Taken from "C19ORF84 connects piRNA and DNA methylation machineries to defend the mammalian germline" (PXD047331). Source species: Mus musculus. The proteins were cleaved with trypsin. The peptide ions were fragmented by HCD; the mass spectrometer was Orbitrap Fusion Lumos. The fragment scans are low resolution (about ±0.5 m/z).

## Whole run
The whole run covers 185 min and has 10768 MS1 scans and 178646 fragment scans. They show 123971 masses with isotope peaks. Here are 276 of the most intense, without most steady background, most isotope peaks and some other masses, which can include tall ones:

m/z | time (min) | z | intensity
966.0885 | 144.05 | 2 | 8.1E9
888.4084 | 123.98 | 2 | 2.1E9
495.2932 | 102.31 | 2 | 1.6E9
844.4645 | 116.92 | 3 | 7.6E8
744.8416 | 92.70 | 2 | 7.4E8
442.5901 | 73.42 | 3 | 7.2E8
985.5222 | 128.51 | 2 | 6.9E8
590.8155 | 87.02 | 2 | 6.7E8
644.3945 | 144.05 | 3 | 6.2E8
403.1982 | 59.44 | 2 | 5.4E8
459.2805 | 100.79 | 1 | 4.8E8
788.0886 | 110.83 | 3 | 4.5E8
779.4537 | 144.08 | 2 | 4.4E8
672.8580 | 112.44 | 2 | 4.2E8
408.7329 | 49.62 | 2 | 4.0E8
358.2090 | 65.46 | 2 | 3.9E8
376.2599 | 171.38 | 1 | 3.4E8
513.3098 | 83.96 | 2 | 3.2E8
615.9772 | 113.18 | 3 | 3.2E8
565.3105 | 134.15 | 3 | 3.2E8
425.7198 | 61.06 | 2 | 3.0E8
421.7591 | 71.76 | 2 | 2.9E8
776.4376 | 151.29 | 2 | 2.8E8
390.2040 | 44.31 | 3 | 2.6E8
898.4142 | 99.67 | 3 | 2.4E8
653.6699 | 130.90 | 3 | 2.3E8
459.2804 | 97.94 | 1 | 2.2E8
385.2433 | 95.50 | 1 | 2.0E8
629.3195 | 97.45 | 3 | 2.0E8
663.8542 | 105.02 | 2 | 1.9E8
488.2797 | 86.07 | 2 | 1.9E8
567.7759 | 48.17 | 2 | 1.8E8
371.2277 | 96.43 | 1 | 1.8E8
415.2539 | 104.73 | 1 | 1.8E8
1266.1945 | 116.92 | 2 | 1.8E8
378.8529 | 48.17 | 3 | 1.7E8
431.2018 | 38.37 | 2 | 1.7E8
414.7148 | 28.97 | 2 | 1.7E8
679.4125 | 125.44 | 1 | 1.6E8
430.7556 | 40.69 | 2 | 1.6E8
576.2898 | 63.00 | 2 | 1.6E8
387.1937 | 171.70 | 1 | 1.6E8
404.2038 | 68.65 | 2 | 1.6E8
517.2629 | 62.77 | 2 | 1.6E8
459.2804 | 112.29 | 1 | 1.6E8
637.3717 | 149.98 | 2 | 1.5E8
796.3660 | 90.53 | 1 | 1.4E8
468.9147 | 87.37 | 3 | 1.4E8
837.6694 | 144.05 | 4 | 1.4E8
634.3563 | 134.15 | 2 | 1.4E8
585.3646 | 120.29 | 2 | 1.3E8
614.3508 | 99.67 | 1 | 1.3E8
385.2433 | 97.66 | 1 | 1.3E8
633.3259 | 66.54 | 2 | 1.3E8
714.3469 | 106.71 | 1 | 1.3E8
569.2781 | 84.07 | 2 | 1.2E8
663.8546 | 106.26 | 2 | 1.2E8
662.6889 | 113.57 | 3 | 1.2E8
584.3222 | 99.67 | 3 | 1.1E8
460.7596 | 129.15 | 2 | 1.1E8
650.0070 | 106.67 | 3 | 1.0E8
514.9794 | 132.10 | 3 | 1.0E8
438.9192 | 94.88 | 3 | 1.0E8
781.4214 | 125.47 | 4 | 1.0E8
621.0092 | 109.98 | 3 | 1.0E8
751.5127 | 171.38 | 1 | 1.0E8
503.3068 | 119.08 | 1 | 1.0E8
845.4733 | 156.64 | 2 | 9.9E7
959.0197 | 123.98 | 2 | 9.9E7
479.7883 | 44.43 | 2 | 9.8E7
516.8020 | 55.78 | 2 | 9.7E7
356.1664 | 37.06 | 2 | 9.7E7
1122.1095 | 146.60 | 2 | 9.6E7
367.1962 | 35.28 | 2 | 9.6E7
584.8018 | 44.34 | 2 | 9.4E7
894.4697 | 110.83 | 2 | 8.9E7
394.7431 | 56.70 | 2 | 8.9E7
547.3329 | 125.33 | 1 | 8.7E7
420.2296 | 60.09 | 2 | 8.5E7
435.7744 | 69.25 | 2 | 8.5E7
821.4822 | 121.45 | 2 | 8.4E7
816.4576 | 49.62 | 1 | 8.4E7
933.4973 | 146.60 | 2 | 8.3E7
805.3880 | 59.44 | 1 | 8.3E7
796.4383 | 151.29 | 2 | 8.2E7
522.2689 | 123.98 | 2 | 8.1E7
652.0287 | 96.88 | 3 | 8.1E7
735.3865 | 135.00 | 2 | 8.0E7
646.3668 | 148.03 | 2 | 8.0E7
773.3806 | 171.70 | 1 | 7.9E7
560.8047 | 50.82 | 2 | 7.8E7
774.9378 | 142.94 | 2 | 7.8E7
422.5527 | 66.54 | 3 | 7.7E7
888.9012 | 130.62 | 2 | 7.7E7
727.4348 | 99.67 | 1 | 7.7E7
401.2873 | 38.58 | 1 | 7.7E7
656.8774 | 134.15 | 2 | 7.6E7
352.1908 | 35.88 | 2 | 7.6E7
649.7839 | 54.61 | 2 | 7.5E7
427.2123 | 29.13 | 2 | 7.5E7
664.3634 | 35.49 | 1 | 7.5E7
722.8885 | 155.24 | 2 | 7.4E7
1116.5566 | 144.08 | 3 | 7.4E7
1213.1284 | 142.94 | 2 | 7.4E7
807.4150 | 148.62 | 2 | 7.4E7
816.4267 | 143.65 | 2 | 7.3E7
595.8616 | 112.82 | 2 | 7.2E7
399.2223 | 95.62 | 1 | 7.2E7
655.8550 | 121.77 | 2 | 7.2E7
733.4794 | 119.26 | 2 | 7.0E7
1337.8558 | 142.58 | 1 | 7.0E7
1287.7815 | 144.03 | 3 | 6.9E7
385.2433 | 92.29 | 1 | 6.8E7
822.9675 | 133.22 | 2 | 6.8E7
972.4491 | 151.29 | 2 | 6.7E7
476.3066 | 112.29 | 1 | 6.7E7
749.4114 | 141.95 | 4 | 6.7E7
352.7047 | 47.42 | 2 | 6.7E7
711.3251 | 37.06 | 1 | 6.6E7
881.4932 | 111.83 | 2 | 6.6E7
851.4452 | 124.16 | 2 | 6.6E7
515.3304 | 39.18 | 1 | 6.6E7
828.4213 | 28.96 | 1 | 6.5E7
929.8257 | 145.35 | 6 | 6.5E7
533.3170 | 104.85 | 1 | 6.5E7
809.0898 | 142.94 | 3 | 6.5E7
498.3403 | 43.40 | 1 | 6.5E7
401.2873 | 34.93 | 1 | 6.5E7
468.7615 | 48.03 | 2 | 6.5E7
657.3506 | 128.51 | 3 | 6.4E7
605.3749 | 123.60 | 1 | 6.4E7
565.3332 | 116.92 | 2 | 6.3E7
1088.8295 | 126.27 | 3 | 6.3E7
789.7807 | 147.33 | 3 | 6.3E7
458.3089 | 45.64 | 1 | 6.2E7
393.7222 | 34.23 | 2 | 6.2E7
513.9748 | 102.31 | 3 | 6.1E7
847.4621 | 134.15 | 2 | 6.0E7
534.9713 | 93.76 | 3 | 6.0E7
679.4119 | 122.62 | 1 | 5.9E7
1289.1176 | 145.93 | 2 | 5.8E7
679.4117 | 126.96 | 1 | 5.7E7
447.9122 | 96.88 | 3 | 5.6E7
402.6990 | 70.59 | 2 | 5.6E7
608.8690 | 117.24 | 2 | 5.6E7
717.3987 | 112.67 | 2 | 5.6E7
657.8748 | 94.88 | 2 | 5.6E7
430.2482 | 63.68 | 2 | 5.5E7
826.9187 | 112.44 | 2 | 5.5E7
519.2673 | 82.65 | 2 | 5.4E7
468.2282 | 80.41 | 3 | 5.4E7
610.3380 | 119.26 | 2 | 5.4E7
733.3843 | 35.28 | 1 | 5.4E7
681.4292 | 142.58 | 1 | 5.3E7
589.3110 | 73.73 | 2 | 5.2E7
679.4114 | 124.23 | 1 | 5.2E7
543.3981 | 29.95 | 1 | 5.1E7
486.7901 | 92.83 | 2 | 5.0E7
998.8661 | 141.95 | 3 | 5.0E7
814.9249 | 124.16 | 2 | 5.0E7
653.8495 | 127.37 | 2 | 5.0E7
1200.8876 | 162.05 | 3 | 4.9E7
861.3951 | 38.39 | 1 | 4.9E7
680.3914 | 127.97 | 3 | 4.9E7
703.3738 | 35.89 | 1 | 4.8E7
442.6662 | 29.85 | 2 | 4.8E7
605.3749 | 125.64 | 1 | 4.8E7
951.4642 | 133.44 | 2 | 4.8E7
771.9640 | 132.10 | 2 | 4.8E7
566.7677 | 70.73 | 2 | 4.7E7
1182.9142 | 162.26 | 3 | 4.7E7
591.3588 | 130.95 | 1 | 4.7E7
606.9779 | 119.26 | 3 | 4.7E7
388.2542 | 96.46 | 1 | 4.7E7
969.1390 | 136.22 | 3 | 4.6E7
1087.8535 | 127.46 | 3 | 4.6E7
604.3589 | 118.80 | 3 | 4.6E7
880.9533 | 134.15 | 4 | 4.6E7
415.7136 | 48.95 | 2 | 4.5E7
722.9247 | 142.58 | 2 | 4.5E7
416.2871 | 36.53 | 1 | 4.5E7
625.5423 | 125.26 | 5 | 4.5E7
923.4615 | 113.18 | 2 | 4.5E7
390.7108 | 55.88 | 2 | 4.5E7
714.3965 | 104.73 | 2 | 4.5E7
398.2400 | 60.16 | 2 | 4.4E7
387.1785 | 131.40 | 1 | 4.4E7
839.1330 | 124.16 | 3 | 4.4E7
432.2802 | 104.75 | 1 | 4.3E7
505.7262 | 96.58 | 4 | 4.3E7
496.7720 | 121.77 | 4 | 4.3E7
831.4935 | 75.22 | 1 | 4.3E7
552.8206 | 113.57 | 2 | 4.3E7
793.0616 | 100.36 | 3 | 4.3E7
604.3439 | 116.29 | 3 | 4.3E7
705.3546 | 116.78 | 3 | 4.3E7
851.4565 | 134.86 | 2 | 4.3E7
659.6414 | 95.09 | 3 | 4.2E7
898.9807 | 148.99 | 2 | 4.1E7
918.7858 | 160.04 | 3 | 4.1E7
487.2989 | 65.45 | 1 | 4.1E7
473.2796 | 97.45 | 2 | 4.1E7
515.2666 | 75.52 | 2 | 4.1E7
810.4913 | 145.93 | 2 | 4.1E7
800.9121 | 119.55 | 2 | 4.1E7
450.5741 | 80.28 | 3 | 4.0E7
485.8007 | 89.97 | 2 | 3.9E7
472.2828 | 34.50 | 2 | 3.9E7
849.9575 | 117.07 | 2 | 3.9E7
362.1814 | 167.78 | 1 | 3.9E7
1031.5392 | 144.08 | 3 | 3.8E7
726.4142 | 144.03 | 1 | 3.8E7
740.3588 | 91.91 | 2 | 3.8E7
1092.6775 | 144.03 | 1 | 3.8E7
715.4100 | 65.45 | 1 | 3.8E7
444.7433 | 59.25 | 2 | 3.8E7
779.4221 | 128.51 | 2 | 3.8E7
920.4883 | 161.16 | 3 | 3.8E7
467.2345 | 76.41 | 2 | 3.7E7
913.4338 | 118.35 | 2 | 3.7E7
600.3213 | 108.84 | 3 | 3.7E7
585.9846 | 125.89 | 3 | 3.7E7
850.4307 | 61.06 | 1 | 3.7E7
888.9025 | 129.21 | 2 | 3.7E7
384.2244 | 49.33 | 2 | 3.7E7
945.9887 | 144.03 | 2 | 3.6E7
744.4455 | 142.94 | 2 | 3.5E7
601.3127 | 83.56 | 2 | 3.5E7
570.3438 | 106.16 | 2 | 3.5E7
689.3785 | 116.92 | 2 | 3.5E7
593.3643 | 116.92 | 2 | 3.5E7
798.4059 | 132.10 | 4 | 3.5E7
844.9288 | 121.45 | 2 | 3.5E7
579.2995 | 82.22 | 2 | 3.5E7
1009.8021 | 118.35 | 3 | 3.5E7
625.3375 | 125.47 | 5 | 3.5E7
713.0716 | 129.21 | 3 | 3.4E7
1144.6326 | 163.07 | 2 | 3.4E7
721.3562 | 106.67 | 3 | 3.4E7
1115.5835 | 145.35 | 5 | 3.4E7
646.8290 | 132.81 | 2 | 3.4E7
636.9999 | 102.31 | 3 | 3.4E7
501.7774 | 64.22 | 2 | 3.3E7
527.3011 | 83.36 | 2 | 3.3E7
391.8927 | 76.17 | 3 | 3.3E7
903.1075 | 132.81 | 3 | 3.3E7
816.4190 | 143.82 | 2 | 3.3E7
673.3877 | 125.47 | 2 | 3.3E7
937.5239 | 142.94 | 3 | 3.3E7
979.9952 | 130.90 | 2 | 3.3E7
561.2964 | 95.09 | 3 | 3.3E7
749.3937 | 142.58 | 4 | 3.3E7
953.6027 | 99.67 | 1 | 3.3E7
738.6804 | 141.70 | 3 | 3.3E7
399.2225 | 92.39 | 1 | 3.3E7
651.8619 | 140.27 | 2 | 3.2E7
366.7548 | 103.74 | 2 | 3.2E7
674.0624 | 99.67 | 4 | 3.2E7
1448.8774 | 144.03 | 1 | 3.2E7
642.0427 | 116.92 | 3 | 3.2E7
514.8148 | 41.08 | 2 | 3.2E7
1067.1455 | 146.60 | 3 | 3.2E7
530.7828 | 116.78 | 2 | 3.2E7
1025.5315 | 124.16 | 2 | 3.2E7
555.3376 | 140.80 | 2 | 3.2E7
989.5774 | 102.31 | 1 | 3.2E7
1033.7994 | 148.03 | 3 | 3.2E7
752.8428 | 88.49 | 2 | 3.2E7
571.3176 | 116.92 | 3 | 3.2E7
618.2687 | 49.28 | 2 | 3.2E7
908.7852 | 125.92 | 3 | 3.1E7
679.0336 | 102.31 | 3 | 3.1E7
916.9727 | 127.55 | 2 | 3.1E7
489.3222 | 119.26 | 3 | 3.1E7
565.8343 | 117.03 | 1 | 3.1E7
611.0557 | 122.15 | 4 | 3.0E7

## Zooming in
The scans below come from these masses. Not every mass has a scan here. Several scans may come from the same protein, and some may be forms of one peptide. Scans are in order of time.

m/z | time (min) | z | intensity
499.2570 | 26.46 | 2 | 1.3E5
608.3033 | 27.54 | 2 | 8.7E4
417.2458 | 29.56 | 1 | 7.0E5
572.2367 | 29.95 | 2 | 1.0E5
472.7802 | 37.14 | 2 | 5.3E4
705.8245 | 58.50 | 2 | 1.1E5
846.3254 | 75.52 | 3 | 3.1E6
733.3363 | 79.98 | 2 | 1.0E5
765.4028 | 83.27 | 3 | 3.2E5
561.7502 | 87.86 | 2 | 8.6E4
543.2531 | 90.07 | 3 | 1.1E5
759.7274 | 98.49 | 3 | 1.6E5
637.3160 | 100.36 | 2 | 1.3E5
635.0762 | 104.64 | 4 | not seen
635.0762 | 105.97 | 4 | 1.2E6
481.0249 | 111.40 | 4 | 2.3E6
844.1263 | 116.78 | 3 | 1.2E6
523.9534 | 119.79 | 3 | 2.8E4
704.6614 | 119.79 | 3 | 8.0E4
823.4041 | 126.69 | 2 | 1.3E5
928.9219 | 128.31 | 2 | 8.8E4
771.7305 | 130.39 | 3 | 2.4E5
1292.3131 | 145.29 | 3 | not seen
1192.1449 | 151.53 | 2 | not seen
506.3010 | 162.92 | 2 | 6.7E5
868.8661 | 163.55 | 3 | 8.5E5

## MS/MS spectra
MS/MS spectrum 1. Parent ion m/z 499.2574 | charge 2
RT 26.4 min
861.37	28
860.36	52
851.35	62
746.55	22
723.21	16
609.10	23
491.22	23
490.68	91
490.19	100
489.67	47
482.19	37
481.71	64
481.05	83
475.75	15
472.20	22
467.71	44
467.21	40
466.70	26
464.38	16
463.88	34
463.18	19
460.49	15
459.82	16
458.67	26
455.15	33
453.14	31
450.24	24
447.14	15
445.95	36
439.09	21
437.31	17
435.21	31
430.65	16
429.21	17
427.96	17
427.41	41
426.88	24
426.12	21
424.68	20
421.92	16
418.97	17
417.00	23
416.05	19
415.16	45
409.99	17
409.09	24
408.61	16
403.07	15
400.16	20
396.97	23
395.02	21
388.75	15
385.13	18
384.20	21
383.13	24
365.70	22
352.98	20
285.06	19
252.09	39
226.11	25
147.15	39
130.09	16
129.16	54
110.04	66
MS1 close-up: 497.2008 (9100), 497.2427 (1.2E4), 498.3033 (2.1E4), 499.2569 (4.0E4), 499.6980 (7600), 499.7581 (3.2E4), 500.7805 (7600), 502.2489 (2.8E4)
Suggested sequence: HNEEVNKK
Confidence in the match: 90%
Fragment assignments: parent-H2O++ (490.19) | b7 (851.35) | y1-H2O (129.16) | y7 (860.36) | y1 (147.15) | b2 (252.09) | y7 isotope (861.37) | b5 (609.10) | y6 (746.55) | a3 (352.98) | b6 (723.21)

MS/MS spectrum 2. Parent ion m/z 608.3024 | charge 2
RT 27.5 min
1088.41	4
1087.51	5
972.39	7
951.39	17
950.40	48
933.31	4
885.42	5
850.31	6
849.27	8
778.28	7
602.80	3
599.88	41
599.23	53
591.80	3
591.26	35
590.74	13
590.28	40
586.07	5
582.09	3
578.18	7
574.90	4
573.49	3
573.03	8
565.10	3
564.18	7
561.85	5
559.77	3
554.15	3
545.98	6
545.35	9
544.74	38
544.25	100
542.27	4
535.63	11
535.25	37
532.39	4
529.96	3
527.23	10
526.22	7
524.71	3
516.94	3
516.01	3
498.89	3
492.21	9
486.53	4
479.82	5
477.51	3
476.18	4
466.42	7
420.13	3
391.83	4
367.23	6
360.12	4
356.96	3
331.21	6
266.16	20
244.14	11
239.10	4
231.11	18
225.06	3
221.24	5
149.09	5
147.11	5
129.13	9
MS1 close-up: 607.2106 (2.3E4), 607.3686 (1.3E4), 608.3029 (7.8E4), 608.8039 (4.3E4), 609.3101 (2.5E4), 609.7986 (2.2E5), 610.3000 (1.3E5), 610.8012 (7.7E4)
Suggested sequence: KHTASGSSESPK
Confidence in the match: 99%
Fragment assignments: y11++ (544.25) | parent-H2O++ (599.23) | y10 (950.40) | b11++ or y11-H2O++ (535.25) | b2 (266.16) | y10 isotope (951.39) | y2 (244.14) | y1-H2O (129.13) | y9 (849.27) | b10 (972.39) | b6-H2O (564.18) | y8 (778.28) | b3 (367.23) | y3 (331.21) | y11 (1087.51) | b9 (885.42) | y1 (147.11) | y10-NH3 (933.31) | y11 isotope (1088.41) | b6-H2O isotope (565.10) | b4-H2O (420.13)

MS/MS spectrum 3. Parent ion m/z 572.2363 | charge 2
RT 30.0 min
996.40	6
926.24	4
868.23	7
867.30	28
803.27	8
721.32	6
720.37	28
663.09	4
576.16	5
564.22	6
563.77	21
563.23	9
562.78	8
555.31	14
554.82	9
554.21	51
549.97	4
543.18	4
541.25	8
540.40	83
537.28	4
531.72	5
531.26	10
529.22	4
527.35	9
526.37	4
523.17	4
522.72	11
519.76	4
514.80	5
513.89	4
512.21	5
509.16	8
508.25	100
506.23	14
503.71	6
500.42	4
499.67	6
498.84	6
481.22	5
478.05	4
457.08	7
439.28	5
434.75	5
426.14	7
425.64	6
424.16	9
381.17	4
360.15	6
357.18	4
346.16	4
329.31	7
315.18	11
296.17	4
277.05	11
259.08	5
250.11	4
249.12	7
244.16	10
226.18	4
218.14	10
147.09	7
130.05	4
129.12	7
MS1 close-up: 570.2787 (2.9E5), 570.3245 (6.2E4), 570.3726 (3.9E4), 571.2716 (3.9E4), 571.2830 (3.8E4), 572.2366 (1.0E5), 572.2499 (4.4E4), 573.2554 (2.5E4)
Suggested sequence: M[Oxidation]EM[Oxidation]GSTEQAK
Confidence in the match: 99%
Fragment assignments: y7 (720.37) | y8 (867.30) | b2 (277.05) | y2 (218.14) | b3 (424.16) | parent-H2O++ (563.23) | a2 (249.12) | y1 (147.09) | y8 isotope (868.23) | y1-H2O (129.12) | y7 isotope (721.32) | y9 (996.40) | b2-H2O (259.08) | b4 (481.22) | b8 (926.24) | y3 (346.16)

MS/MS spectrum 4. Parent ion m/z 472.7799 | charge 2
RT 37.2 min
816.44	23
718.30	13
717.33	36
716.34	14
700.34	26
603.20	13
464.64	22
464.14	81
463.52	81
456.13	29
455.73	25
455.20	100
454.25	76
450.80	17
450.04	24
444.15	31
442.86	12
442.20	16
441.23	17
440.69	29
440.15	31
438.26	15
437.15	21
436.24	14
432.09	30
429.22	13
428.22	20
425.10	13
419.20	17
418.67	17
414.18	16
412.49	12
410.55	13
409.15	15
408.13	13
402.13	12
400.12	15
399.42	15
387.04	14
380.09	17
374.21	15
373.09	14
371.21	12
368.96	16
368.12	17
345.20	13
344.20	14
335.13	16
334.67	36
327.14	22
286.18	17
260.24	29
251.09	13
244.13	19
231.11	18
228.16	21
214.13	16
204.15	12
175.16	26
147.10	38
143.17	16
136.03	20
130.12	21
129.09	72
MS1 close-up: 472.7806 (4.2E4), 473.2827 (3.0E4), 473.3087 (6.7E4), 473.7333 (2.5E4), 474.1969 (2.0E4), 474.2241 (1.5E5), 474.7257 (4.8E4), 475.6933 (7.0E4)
Suggested sequence: KVQGTNLGK
Confidence in the match: 85%
Close rivals: anything else, 15%
Fragment assignments: parent-H2O++ (464.14) | y1-H2O (129.09) | y1 (147.10) | y7 (717.33) | y8 (816.44) | b2 (228.16) | y7 isotope (718.30) | y2 (204.15)

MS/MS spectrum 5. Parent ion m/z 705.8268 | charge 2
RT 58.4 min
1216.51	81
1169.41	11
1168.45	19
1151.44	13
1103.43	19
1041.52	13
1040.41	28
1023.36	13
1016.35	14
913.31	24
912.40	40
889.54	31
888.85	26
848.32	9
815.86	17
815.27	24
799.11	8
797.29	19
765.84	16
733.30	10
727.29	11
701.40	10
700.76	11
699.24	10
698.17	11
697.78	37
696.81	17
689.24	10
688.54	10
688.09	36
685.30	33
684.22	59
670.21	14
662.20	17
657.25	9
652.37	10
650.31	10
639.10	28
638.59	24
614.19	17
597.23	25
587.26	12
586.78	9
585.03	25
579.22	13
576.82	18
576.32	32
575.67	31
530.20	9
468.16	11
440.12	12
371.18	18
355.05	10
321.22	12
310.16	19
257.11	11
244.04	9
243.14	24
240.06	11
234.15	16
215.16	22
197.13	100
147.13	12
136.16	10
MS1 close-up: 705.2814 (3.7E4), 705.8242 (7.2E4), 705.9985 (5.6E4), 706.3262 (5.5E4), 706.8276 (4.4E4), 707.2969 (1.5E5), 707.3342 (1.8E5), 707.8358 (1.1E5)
Suggested sequence: LEQQDLSSEM[Oxidation]SK
Confidence in the match: 99%
Fragment assignments: y6 (684.22) | y8 (912.40) | parent-NH3++ (697.78) | y6 isotope (685.30) | y10-H2O++ (575.67) | y9 (1040.41) | y5 or b5-NH3 (597.23) | y8 isotope (913.31) | b2 (243.14) | a2 (215.16) | y7 (797.29) | y10 (1168.45) | b3 (371.18) | b5 (614.19) | parent-H2O++ (696.81) | y2 (234.15) | y9-NH3 (1023.36) | y5-H2O (579.22) | y10-NH3 (1151.44) | y9 isotope (1041.52) | y1 (147.13) | y10 isotope (1169.41) | b6 (727.29)

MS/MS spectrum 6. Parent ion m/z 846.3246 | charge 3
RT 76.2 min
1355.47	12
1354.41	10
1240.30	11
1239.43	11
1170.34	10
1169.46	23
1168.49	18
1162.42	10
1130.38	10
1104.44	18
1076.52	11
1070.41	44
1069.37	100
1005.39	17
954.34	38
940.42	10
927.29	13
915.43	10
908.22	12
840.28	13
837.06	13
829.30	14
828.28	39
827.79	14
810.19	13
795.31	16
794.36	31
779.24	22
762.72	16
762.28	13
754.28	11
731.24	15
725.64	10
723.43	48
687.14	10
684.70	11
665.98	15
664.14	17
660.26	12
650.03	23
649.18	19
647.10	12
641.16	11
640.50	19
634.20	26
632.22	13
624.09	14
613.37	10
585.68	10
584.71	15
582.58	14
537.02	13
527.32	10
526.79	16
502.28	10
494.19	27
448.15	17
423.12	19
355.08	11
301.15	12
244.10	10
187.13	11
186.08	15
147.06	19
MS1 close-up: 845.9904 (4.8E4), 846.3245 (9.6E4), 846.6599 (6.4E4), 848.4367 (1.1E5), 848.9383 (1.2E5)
Suggested sequence: unassigned

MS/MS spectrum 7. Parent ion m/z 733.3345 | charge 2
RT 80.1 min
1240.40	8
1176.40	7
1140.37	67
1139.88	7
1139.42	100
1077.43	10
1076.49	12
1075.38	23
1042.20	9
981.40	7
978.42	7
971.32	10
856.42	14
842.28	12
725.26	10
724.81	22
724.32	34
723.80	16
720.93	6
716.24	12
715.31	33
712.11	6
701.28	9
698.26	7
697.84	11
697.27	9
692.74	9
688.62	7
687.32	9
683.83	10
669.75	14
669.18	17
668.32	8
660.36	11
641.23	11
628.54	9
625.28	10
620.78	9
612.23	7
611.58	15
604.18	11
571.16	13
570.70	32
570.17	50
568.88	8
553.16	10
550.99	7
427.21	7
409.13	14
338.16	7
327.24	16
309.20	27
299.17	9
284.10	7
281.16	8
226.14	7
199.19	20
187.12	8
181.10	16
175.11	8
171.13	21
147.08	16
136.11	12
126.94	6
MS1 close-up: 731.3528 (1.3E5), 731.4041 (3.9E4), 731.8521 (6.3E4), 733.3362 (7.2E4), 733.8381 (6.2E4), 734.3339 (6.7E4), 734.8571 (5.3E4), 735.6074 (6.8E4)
Suggested sequence: AGPTPAEEVM[Oxidation]EYR
Confidence in the match: 99%
Fragment assignments: y9 (1139.42) | y9++ (570.17) | parent-H2O++ (724.32) | b4-H2O (309.20) | y11++ (669.18) | b4 (327.24) | y6 (842.28) | imm(Y) (136.11) | y12++ (697.84) | y7 (971.32) | a4 (299.17) | y8 (1042.20) | y10++ (620.78) | y10 (1240.40) | y1 (175.11) | b10-H2O (981.40) | y2 (338.16) | b3 (226.14)

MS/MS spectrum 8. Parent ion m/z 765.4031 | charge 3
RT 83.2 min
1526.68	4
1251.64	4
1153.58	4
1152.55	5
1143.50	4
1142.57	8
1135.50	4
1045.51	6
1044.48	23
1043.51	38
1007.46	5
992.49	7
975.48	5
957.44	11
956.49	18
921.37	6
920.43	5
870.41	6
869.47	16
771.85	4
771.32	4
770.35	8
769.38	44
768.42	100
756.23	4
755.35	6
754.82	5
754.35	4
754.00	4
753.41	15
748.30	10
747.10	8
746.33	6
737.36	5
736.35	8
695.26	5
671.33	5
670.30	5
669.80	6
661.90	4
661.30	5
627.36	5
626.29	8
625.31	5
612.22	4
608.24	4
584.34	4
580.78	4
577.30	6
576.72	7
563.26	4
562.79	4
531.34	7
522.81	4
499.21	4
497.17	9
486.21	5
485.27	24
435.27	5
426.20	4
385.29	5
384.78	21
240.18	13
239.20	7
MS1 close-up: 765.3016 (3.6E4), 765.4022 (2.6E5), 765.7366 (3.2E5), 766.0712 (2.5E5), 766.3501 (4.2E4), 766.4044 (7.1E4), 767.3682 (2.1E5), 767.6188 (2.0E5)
Suggested sequence: QKPTGIGAPAAC[Carbamidomethyl]VSSTPSVPAAAR
Confidence in the match: 99%
Fragment assignments: y8 (768.42) | y8 isotope (769.38) | y11 (1043.51) | y5 (485.27) | y11 isotope (1044.48) | y8++ (384.78) | y10 (956.49) | y9 (869.47) | b8 (753.41) | b2-NH3 (240.18) | y10 isotope (957.44) | b11++ (497.17) | b13++ (626.29) | b8-NH3 (736.35) | y12 (1142.57) | b2-H2O (239.20) | b11 (992.49) | b12++ (576.72) | b10 (921.37) | b14++ (669.80) | y9 isotope (870.41) | b16-H2O++ (754.82) | y5 isotope (486.21) | y9++ (435.27) | b11-NH3 (975.48) | b12 (1152.55) | y20++ (920.43) | b8-NH3 isotope (737.36) | b6 (625.31) | b12 isotope (1153.58) | b13 (1251.64) | b16 (1526.68) | y12-H2O++ (562.79) | y6 (584.34) | y12 isotope (1143.50) | b12-NH3 (1135.50)

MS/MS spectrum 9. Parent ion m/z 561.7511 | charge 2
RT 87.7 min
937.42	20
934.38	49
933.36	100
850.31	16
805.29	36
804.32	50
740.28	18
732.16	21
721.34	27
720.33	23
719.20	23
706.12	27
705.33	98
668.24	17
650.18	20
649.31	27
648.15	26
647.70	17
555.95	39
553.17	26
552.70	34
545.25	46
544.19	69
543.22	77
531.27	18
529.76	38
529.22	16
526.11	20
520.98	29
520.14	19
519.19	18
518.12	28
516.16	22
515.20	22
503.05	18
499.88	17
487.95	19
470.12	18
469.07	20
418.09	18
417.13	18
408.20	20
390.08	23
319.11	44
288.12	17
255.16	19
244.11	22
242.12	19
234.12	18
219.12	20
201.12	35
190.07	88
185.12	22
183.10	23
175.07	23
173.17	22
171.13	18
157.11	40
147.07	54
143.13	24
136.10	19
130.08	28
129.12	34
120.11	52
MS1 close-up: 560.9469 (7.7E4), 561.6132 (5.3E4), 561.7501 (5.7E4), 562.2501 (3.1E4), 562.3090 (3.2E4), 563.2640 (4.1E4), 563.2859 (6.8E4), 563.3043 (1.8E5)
Suggested sequence: [Acetyl]-M[Oxidation]EVC[Carbamidomethyl]QELR
Confidence in the match: 99%
Fragment assignments: y7 (933.36) | y5 (705.33) | b1 (190.07) | y6 (804.32) | y7 isotope (934.38) | y4 (545.25) | b2 (319.11) | y1-H2O (157.11) | parent-H2O++ (552.70) | a3 (390.08) | y1 (175.07) | y3 (417.13) | b3 (418.09) | y2 (288.12)

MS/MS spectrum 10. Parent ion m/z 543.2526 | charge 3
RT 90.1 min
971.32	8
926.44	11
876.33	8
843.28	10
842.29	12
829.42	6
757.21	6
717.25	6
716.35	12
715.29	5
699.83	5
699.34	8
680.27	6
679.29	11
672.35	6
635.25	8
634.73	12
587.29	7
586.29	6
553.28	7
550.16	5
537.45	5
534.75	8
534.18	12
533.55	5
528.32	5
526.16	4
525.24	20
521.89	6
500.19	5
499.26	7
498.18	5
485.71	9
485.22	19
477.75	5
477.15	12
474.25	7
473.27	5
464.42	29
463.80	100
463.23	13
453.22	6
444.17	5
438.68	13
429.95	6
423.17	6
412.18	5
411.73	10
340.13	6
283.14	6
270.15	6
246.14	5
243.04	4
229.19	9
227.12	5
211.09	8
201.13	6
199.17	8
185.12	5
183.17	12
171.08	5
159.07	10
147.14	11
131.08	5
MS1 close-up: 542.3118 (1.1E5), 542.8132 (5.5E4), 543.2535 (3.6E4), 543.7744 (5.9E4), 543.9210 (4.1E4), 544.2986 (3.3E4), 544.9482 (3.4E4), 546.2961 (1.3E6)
Suggested sequence: AGAGEVNGDVGDEDLLP
Confidence in the match: 60%
Close rivals: PELWSDNFMDFVK, 5%; anything else, 35%
The evidence is split between these peptides.
Fragment assignments (best match): b11++ (463.80) | b6 (485.22) | b14-H2O++ (634.73) | y2 (229.19) | y2-H2O (211.09) | b12++ (521.89)

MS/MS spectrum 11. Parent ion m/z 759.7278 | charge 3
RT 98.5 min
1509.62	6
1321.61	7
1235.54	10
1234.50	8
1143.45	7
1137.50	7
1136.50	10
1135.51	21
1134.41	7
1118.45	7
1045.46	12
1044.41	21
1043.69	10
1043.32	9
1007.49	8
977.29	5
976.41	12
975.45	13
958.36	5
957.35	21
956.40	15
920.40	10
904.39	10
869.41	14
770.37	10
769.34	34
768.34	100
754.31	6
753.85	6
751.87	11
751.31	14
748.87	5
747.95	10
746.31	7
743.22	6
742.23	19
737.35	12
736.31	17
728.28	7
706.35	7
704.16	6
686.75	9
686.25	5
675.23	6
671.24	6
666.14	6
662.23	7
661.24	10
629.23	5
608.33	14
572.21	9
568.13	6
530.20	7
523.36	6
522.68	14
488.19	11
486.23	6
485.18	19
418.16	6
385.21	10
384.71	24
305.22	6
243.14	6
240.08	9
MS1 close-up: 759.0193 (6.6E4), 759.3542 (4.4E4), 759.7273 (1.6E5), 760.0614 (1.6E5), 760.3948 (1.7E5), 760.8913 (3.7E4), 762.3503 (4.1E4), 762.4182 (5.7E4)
Relative to scan 8, the neutral mass is about 17.03 Da lighter. Recurring here: scan 8's y5, y8, y8++, y9, y10 and y20++. Moved by the same mass, divided by the ion's charge: that scan's b6 to 608.33, b8 to 736.31, b10 to 904.39, b11 to 975.45, b11++ to 488.19.
Suggested sequence: [Gln->pyro-Glu]-QKPTGIGAPAAC[Carbamidomethyl]VSSTPSVPAAAR
Confidence in the match: 99%
Fragment assignments: y8 (768.34) | y8 isotope (769.34) | y8++ (384.71) | b11-H2O (957.35) | b12 (1135.51) | y5 (485.18) | b8 (736.31) | y10 (956.40) | y9 (869.41) | y8-NH3 (751.31) | b6 (608.33) | y11++ (522.68) | b11 (975.45) | b11++ (488.19) | b10 (904.39) | b12 isotope (1136.50) | b14++ (661.24) | y20++ (920.40) | y12++ (572.21) | b2 (240.08) | b22-H2O++ (1007.49) | b13 (1234.50) | b14 (1321.61) | b16-H2O++ (746.31) | b12-NH3 (1118.45) | b12++ (568.13) | y5++ (243.14) | y7 (671.24) | y5 isotope (486.23) | parent-H2O+++ (753.85) | b16 (1509.62)

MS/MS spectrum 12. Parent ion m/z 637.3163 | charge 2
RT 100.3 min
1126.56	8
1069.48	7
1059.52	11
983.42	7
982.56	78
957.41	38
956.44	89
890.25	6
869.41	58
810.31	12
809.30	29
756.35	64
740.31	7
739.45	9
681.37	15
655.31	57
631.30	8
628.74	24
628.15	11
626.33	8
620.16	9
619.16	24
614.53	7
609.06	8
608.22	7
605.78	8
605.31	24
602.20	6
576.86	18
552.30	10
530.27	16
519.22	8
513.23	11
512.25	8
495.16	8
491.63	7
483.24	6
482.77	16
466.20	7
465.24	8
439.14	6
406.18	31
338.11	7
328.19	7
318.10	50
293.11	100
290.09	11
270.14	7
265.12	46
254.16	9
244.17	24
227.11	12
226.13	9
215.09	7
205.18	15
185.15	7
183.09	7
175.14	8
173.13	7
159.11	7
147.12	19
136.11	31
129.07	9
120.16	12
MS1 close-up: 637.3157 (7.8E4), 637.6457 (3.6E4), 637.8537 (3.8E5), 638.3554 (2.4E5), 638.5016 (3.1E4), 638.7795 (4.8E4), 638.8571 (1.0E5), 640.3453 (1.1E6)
Suggested sequence: M[Oxidation]GIFQETLYR
Confidence in the match: 99%
Fragment assignments: y7 (956.44) | b3 (318.10) | y7 isotope (957.41) | imm(Y) (136.11) | y6 (809.30) | b2 (205.18) | y5 (681.37) | y6 isotope (810.31) | a3 (290.09) | parent-H2O++ (628.15) | y4 (552.30) | y1 (175.14) | b4 (465.24) | y9 (1126.56) | y2 (338.11) | y8 (1069.48)

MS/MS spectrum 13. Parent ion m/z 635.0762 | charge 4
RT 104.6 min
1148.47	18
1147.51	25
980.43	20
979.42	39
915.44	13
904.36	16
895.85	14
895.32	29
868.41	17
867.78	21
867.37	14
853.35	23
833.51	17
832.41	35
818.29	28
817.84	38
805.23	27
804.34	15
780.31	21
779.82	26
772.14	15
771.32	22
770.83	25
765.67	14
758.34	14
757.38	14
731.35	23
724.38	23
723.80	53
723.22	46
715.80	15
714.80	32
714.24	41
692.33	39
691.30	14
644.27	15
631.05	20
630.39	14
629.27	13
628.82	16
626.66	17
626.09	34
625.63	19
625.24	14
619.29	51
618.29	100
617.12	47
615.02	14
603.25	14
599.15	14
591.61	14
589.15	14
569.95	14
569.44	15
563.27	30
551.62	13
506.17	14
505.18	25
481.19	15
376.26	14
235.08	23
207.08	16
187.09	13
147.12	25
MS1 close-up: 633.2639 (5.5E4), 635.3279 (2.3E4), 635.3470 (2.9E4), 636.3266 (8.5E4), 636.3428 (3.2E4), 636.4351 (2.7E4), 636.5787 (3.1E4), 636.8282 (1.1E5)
Suggested sequence: SFTPHQQAHIPNSIM[Oxidation]TILEATGK
Confidence in the match: 99%
Fragment assignments: y6 (618.29) | b13++ (723.80) | y6 isotope (619.29) | b13-H2O++ (714.24) | y9 (979.42) | y8 (832.41) | b14++ (779.82) | y5 (505.18) | b14-H2O++ (770.83) | y1 (147.12) | b10 (1147.51) | b15++ (853.35) | y7 (731.35) | b2 (235.08) | y9 isotope (980.43) | b10 isotope (1148.47) | y8 isotope (833.51) | a2 (207.08) | b16++ (904.36) | y4 (376.26) | b16+++ (603.25) | y2-NH3 (187.09)

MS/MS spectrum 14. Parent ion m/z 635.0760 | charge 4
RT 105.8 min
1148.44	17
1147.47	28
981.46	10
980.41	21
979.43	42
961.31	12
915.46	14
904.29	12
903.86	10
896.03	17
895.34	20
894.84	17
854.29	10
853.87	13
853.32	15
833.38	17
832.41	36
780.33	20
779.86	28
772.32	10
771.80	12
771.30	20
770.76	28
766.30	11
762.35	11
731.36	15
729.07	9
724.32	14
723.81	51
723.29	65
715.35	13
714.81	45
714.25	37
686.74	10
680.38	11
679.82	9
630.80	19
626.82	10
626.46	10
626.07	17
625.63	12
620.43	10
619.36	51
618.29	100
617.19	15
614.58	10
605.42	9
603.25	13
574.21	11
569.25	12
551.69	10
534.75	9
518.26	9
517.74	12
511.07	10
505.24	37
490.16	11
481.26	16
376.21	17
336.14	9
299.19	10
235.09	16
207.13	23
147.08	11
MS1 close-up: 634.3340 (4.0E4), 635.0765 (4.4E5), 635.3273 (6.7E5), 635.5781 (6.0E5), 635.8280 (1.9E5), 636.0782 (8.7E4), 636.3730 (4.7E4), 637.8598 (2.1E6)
The same precursor as scan 13. The peaks in common include scan 13's b15++, y1, y4, y5, y6, y7, y8 and y9.
Suggested sequence: SFTPHQQAHIPNSIM[Oxidation]TILEATGK
Confidence in the match: 99%
Fragment assignments: y6 (618.29) | b13++ (723.29) | y6 isotope (619.36) | y9 (979.43) | y5 (505.24) | b13-H2O++ (714.25) | y8 (832.41) | b14++ (779.86) | b10 (1147.47) | a2 (207.13) | y9 isotope (980.41) | parent-H2O++++ (630.80) | y4 (376.21) | b16-H2O++ (894.84) | y8 isotope (833.38) | b10 isotope (1148.44) | b2 (235.09) | b15++ (853.32) | y7 (731.36) | b9++ (517.74) | b10++ (574.21) | y1 (147.08) | y9++ (490.16) | b16++ (903.86) | b12++ (679.82) | b3 (336.14)

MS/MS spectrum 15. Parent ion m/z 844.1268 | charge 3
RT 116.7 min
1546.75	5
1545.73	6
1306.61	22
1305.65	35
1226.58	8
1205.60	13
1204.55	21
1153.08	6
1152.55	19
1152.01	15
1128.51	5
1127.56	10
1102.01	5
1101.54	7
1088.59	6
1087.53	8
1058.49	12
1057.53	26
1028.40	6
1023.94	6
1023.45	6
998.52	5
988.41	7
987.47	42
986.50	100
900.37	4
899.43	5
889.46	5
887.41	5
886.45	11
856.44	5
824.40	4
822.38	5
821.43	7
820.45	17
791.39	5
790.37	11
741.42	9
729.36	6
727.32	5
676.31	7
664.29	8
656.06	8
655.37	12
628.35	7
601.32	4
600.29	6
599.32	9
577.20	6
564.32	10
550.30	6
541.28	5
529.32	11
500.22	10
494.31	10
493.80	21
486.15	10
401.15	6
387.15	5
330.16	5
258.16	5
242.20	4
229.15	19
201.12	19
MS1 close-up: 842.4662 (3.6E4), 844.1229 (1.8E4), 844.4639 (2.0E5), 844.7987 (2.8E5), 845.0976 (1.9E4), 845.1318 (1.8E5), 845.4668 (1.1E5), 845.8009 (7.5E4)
Suggested sequence: KPPSTPLVPGLLDQSNPLSTPM[Oxidation]PK
Confidence in the match: 45%
Close rivals: anything else, 55%
Fragment assignments: b8 (820.45) | y8 (886.45) | b5-NH3 (494.31) | y10 (1087.53) | b8 isotope (821.43) | y6 (676.31) | y10 isotope (1088.59) | y8 isotope (887.41)

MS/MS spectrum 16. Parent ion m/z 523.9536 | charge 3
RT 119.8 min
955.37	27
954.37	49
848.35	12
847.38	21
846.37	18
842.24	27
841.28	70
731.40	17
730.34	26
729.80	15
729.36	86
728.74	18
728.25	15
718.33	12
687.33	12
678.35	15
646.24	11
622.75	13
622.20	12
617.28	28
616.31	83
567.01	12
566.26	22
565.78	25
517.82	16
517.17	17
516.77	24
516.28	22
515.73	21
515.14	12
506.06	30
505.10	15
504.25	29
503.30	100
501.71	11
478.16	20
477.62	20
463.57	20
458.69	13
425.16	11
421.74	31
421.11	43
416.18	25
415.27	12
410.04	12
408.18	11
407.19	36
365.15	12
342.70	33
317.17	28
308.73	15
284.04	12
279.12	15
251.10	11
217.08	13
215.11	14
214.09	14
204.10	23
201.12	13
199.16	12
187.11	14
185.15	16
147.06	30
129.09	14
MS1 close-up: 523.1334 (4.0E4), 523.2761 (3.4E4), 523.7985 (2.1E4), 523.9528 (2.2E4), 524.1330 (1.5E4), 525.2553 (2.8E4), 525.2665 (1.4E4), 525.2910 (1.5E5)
Suggested sequence: IGPHC[Carbamidomethyl]FELLSVLGK
Confidence in the match: 99%
Fragment assignments: y5 (503.30) | y6 (616.31) | b7 (841.28) | b8 (954.37) | b7++ (421.11) | y1 (147.06) | y5 isotope (504.25) | y6 isotope (617.28) | y3 (317.17) | b8 isotope (955.37) | b7 isotope (842.24) | y4 (416.18) | y2 (204.10) | b8++ (477.62) | y13++ (728.74) | y6++ (308.73) | y7++ (365.15)

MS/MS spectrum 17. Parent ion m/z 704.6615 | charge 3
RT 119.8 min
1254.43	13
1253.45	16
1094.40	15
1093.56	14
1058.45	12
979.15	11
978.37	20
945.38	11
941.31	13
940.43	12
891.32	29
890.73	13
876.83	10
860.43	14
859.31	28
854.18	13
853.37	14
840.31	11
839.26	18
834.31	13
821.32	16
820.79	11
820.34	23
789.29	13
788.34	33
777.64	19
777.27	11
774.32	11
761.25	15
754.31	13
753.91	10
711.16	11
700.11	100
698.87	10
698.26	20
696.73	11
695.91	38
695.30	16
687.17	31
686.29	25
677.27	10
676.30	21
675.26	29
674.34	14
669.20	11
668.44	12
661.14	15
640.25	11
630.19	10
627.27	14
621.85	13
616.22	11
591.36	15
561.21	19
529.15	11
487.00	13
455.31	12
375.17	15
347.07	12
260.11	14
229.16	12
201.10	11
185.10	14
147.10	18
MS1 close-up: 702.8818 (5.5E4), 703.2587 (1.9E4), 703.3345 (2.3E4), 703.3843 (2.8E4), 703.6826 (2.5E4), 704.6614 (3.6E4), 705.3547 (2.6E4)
Suggested sequence: AHFVYGIAC[Carbamidomethyl]DSGC[Carbamidomethyl]IWDLK
Confidence in the match: 99%
Fragment assignments: b7 (788.34) | y7 (891.32) | b6 (675.26) | b8 (859.31) | y8 (978.37) | y4 (561.21) | y1 (147.10) | y10 (1253.45) | y3 (375.17) | y2 (260.11) | y9 (1093.56) | b8 isotope (860.43) | y10++ (627.27) | y5 (674.34) | b7 isotope (789.29) | y10 isotope (1254.43) | y6 (834.31) | b4 (455.31) | b12++ (640.25) | parent-H2O+++ (698.87)

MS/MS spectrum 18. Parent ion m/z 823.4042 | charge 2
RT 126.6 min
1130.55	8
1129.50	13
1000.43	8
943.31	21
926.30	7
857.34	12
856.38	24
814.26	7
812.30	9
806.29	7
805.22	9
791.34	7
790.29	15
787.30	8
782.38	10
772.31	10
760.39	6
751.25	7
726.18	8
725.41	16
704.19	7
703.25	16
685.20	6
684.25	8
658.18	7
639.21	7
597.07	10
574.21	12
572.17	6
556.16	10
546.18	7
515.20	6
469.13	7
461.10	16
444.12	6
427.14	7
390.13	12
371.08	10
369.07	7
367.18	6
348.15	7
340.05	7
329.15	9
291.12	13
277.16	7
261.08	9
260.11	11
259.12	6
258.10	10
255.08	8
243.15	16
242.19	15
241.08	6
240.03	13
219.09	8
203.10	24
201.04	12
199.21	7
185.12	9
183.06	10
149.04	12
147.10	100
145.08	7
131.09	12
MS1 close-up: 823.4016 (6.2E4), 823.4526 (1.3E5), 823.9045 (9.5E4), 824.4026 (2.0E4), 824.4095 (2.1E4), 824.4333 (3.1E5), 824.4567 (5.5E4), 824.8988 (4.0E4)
Suggested sequence: LM[Oxidation]EALESPLEEQQI
Confidence in the match: 99%
Fragment assignments: y7 (856.38) | y8 (943.31) | b4 (461.10) | b6 (703.25) | b2-H2O or y2-NH3 (243.15) | b7 (790.29) | b10 (1129.50) | y7 isotope (857.34) | b5 (574.21) | b3 (390.13) | y2 (260.11) | b7-H2O (772.31) | b5-H2O (556.16) | y3-NH3 (371.08) | b2 (261.08) | b9 (1000.43) | b10 isotope (1130.55) | b6 isotope (704.19) | a5 (546.18) | y8-NH3 (926.30) | b7 isotope (791.34) | parent-H2O++ (814.26)

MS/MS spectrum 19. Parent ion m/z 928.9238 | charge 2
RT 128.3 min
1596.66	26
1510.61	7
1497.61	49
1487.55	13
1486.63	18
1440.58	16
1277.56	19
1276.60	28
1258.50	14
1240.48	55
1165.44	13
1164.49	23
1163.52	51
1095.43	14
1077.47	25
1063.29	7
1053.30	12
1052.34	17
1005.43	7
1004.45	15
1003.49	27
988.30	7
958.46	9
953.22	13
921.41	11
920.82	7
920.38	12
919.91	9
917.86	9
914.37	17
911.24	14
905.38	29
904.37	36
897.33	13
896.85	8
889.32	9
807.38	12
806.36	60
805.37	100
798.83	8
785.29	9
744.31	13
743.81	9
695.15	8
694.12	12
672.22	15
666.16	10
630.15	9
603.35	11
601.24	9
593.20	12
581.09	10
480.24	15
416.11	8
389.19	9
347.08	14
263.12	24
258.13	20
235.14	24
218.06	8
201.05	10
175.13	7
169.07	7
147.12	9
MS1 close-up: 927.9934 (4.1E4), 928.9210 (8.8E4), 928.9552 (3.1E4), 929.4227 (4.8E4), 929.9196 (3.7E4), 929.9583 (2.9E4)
Suggested sequence: C[Carbamidomethyl]GESM[Oxidation]LC[Carbamidomethyl]VVPDISAFR
Confidence in the match: 99%
Fragment assignments: y7 (805.37) | y7 isotope (806.36) | y10 (1163.52) | y8 (904.37) | y11 (1276.60) | y9 (1003.49) | y10 isotope (1164.49) | y11 isotope (1277.56) | b9 (1052.34) | y4 (480.24) | y9 isotope (1004.45) | b3 (347.08) | b8 (953.22) | y5 (593.20) | b9 isotope (1053.30) | b6 (694.12) | b5 (581.09) | a6 (666.16) | parent-H2O++ (919.91) | b4-H2O (416.11) | b2 (218.06) | y13 (1510.61) | y1 (175.13)

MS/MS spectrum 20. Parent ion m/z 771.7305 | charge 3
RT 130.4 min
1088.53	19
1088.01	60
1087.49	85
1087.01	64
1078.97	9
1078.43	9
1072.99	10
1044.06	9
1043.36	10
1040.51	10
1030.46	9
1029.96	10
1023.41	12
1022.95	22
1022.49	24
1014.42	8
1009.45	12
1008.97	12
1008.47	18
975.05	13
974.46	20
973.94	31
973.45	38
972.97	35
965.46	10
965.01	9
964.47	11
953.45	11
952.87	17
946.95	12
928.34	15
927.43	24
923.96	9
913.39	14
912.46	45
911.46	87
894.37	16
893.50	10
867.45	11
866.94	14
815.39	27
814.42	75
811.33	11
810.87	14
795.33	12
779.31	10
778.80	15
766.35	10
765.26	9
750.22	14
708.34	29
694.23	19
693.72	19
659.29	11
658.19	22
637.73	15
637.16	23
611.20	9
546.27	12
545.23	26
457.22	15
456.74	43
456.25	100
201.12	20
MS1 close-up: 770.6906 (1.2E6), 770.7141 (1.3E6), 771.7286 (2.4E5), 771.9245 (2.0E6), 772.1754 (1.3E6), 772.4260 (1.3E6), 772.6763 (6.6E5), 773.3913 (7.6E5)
Suggested sequence: KLEEHNEDDYLLGVLGEALR
Confidence in the match: 90%
Fragment assignments: y8 (814.42) | y8 isotope (815.39) | y5 (545.23) | y9 (927.43) | b5 or b10++ (637.16) | y6 (658.19) | b11++ (693.72) | y9 isotope (928.34) | b13++ (778.80) | b12++ (750.22) | y5 isotope (546.27) | y6 isotope (659.29) | y10 (1040.51)

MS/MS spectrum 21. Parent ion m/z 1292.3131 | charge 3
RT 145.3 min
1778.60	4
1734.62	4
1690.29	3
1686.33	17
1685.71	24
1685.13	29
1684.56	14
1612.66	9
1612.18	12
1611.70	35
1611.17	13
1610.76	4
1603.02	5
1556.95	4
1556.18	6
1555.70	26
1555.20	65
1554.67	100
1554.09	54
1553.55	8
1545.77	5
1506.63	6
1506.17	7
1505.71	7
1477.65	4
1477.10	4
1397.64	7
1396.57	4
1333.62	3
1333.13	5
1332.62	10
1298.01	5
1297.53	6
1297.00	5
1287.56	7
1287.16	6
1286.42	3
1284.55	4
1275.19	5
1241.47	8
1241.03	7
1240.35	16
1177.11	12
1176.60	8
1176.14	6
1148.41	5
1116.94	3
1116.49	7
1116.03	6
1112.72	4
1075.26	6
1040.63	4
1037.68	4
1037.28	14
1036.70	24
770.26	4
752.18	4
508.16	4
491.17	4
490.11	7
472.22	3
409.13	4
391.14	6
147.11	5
Suggested sequence: SAYSVFNPGC[Carbamidomethyl]EAIQGTLTAEQLEQELQLRPPQGSR
Confidence in the match: 90%
Fragment assignments: y28++ (1554.09) | y22++ (1240.35) | y30++ (1684.56) | y29++ (1611.17) | y24++ (1332.62) | b4-H2O (391.14) | y21++ (1176.14) | b24++ (1298.01) | y23++ (1297.00) | b5 (508.16) | b4 (409.13) | b13 (1396.57) | parent-H2O+++ (1286.42)

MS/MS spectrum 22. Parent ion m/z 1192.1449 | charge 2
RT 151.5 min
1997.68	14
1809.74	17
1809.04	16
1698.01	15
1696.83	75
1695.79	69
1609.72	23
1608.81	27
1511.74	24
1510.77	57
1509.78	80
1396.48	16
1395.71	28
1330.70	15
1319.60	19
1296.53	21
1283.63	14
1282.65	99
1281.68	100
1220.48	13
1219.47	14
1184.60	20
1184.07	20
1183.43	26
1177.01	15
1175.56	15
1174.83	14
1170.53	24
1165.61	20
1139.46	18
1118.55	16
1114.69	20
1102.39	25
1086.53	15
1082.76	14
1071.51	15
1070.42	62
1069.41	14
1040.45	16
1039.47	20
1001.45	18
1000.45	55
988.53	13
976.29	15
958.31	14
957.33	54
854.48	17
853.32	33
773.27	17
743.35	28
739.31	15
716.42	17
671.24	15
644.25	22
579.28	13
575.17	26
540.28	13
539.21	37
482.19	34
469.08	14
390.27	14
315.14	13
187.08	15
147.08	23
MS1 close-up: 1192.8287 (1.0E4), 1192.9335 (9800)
Suggested sequence: LFENALSVNNPALFNSLGPPLR
Confidence in the match: 99%
Fragment assignments: y12 (1281.68) | y12 isotope (1282.65) | y14 (1509.78) | y16 isotope (1696.83) | y16 (1695.79) | y14 isotope (1510.77) | y9 (1000.45) | y5 (539.21) | y4 (482.19) | y8 (853.32) | y13 (1395.71) | y15 (1608.81) | b5 (575.17) | b10 (1102.39) | y15 isotope (1609.72) | parent-NH3++ (1184.07) | y11 (1184.60) | y9 isotope (1001.45) | y8 isotope (854.48) | y17 (1809.04) | b6-NH3 (671.24) | y7 (739.31) | b3 (390.27) | y5 isotope (540.28) | b9 or y19-H2O++ (988.53)

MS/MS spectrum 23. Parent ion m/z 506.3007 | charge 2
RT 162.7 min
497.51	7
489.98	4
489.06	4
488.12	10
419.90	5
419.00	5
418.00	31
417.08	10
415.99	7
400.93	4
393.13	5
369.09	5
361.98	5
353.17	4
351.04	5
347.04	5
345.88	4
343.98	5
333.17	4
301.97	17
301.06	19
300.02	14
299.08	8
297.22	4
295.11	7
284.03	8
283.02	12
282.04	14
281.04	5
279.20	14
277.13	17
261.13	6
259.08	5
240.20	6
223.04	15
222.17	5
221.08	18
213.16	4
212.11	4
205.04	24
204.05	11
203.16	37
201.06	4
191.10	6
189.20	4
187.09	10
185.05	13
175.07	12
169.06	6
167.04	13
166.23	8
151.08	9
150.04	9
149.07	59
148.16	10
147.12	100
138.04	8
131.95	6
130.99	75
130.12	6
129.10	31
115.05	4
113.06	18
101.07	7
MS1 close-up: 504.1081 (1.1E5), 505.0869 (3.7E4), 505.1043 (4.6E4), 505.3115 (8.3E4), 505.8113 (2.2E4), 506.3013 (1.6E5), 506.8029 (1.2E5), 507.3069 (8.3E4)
Suggested sequence: no reliable match

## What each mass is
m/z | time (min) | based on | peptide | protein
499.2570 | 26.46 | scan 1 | HNEEVNKK | Champ1
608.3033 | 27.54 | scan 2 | KHTASGSSESPK | Champ1
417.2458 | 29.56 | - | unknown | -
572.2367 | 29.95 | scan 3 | M[Oxidation]EM[Oxidation]GSTEQAK | Champ1
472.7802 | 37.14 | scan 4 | KVQGTNLGK | Rps6kb2
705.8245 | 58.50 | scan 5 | LEQQDLSSEM[Oxidation]SK | Gtf3c2
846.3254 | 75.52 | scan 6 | unknown | -
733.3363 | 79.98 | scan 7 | AGPTPAEEVM[Oxidation]EYR | Sympk
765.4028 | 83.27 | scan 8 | QKPTGIGAPAAC[Carbamidomethyl]VSSTPSVPAAAR | Sympk
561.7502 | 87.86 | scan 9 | [Acetyl]-M[Oxidation]EVC[Carbamidomethyl]QELR | Champ1
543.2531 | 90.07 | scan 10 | AGAGEVNGDVGDEDLLP (uncertain) | Klhl41, if the peptide is right
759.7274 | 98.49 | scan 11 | [Gln->pyro-Glu]-QKPTGIGAPAAC[Carbamidomethyl]VSSTPSVPAAAR | Sympk
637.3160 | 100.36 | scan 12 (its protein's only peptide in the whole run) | M[Oxidation]GIFQETLYR | Slc35b4 (rests on one peptide)
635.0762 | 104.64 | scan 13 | SFTPHQQAHIPNSIM[Oxidation]TILEATGK | Sympk
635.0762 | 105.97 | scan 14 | SFTPHQQAHIPNSIM[Oxidation]TILEATGK | Sympk
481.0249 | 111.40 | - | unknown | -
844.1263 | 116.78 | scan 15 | KPPSTPLVPGLLDQSNPLSTPM[Oxidation]PK (only a guess) | Gtf3c2, if the peptide is right
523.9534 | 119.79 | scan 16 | IGPHC[Carbamidomethyl]FELLSVLGK | Rps6kb2
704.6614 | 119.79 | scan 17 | AHFVYGIAC[Carbamidomethyl]DSGC[Carbamidomethyl]IWDLK | Gtf3c2
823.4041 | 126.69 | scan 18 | LM[Oxidation]EALESPLEEQQI | Champ1
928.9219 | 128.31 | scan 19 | C[Carbamidomethyl]GESM[Oxidation]LC[Carbamidomethyl]VVPDISAFR | Rbpj
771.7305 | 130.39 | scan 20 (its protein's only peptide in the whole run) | KLEEHNEDDYLLGVLGEALR | Fbn2 (rests on one peptide)
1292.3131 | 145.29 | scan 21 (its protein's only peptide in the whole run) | SAYSVFNPGC[Carbamidomethyl]EAIQGTLTAEQLEQELQLRPPQGSR | Saysd1 (rests on one peptide)
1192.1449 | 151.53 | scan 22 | LFENALSVNNPALFNSLGPPLR | Tdrd1
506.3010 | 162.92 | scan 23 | unknown | -
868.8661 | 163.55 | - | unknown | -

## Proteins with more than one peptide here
- Scans 1, 2, 3, 9 and 18: 5 peptides of Chromosome alignment-maintaining phosphoprotein 1 (Champ1, Q8K327). These scans cover residues 1-8, 488-499, 661-670 and 781-802 of its 802 residues.
- Scans 4 and 16: 2 peptides of Ribosomal protein S6 kinase beta-2 (Rps6kb2, Q9Z1M4). These scans cover residues 62-75 and 86-94 of its 485 residues.
- Scans 5 and 17: 2 peptides of General transcription factor 3C polypeptide 2 (Gtf3c2, Q8BL74). These scans cover residues 77-88 and 453-470 of its 907 residues. Scan 15 may belong here too.
- Scans 7, 8, 11, 13 and 14: 3 peptides of Symplekin (Sympk, Q80X82). These scans cover residues 1081-1103 and 1173-1209 of its 1288 residues.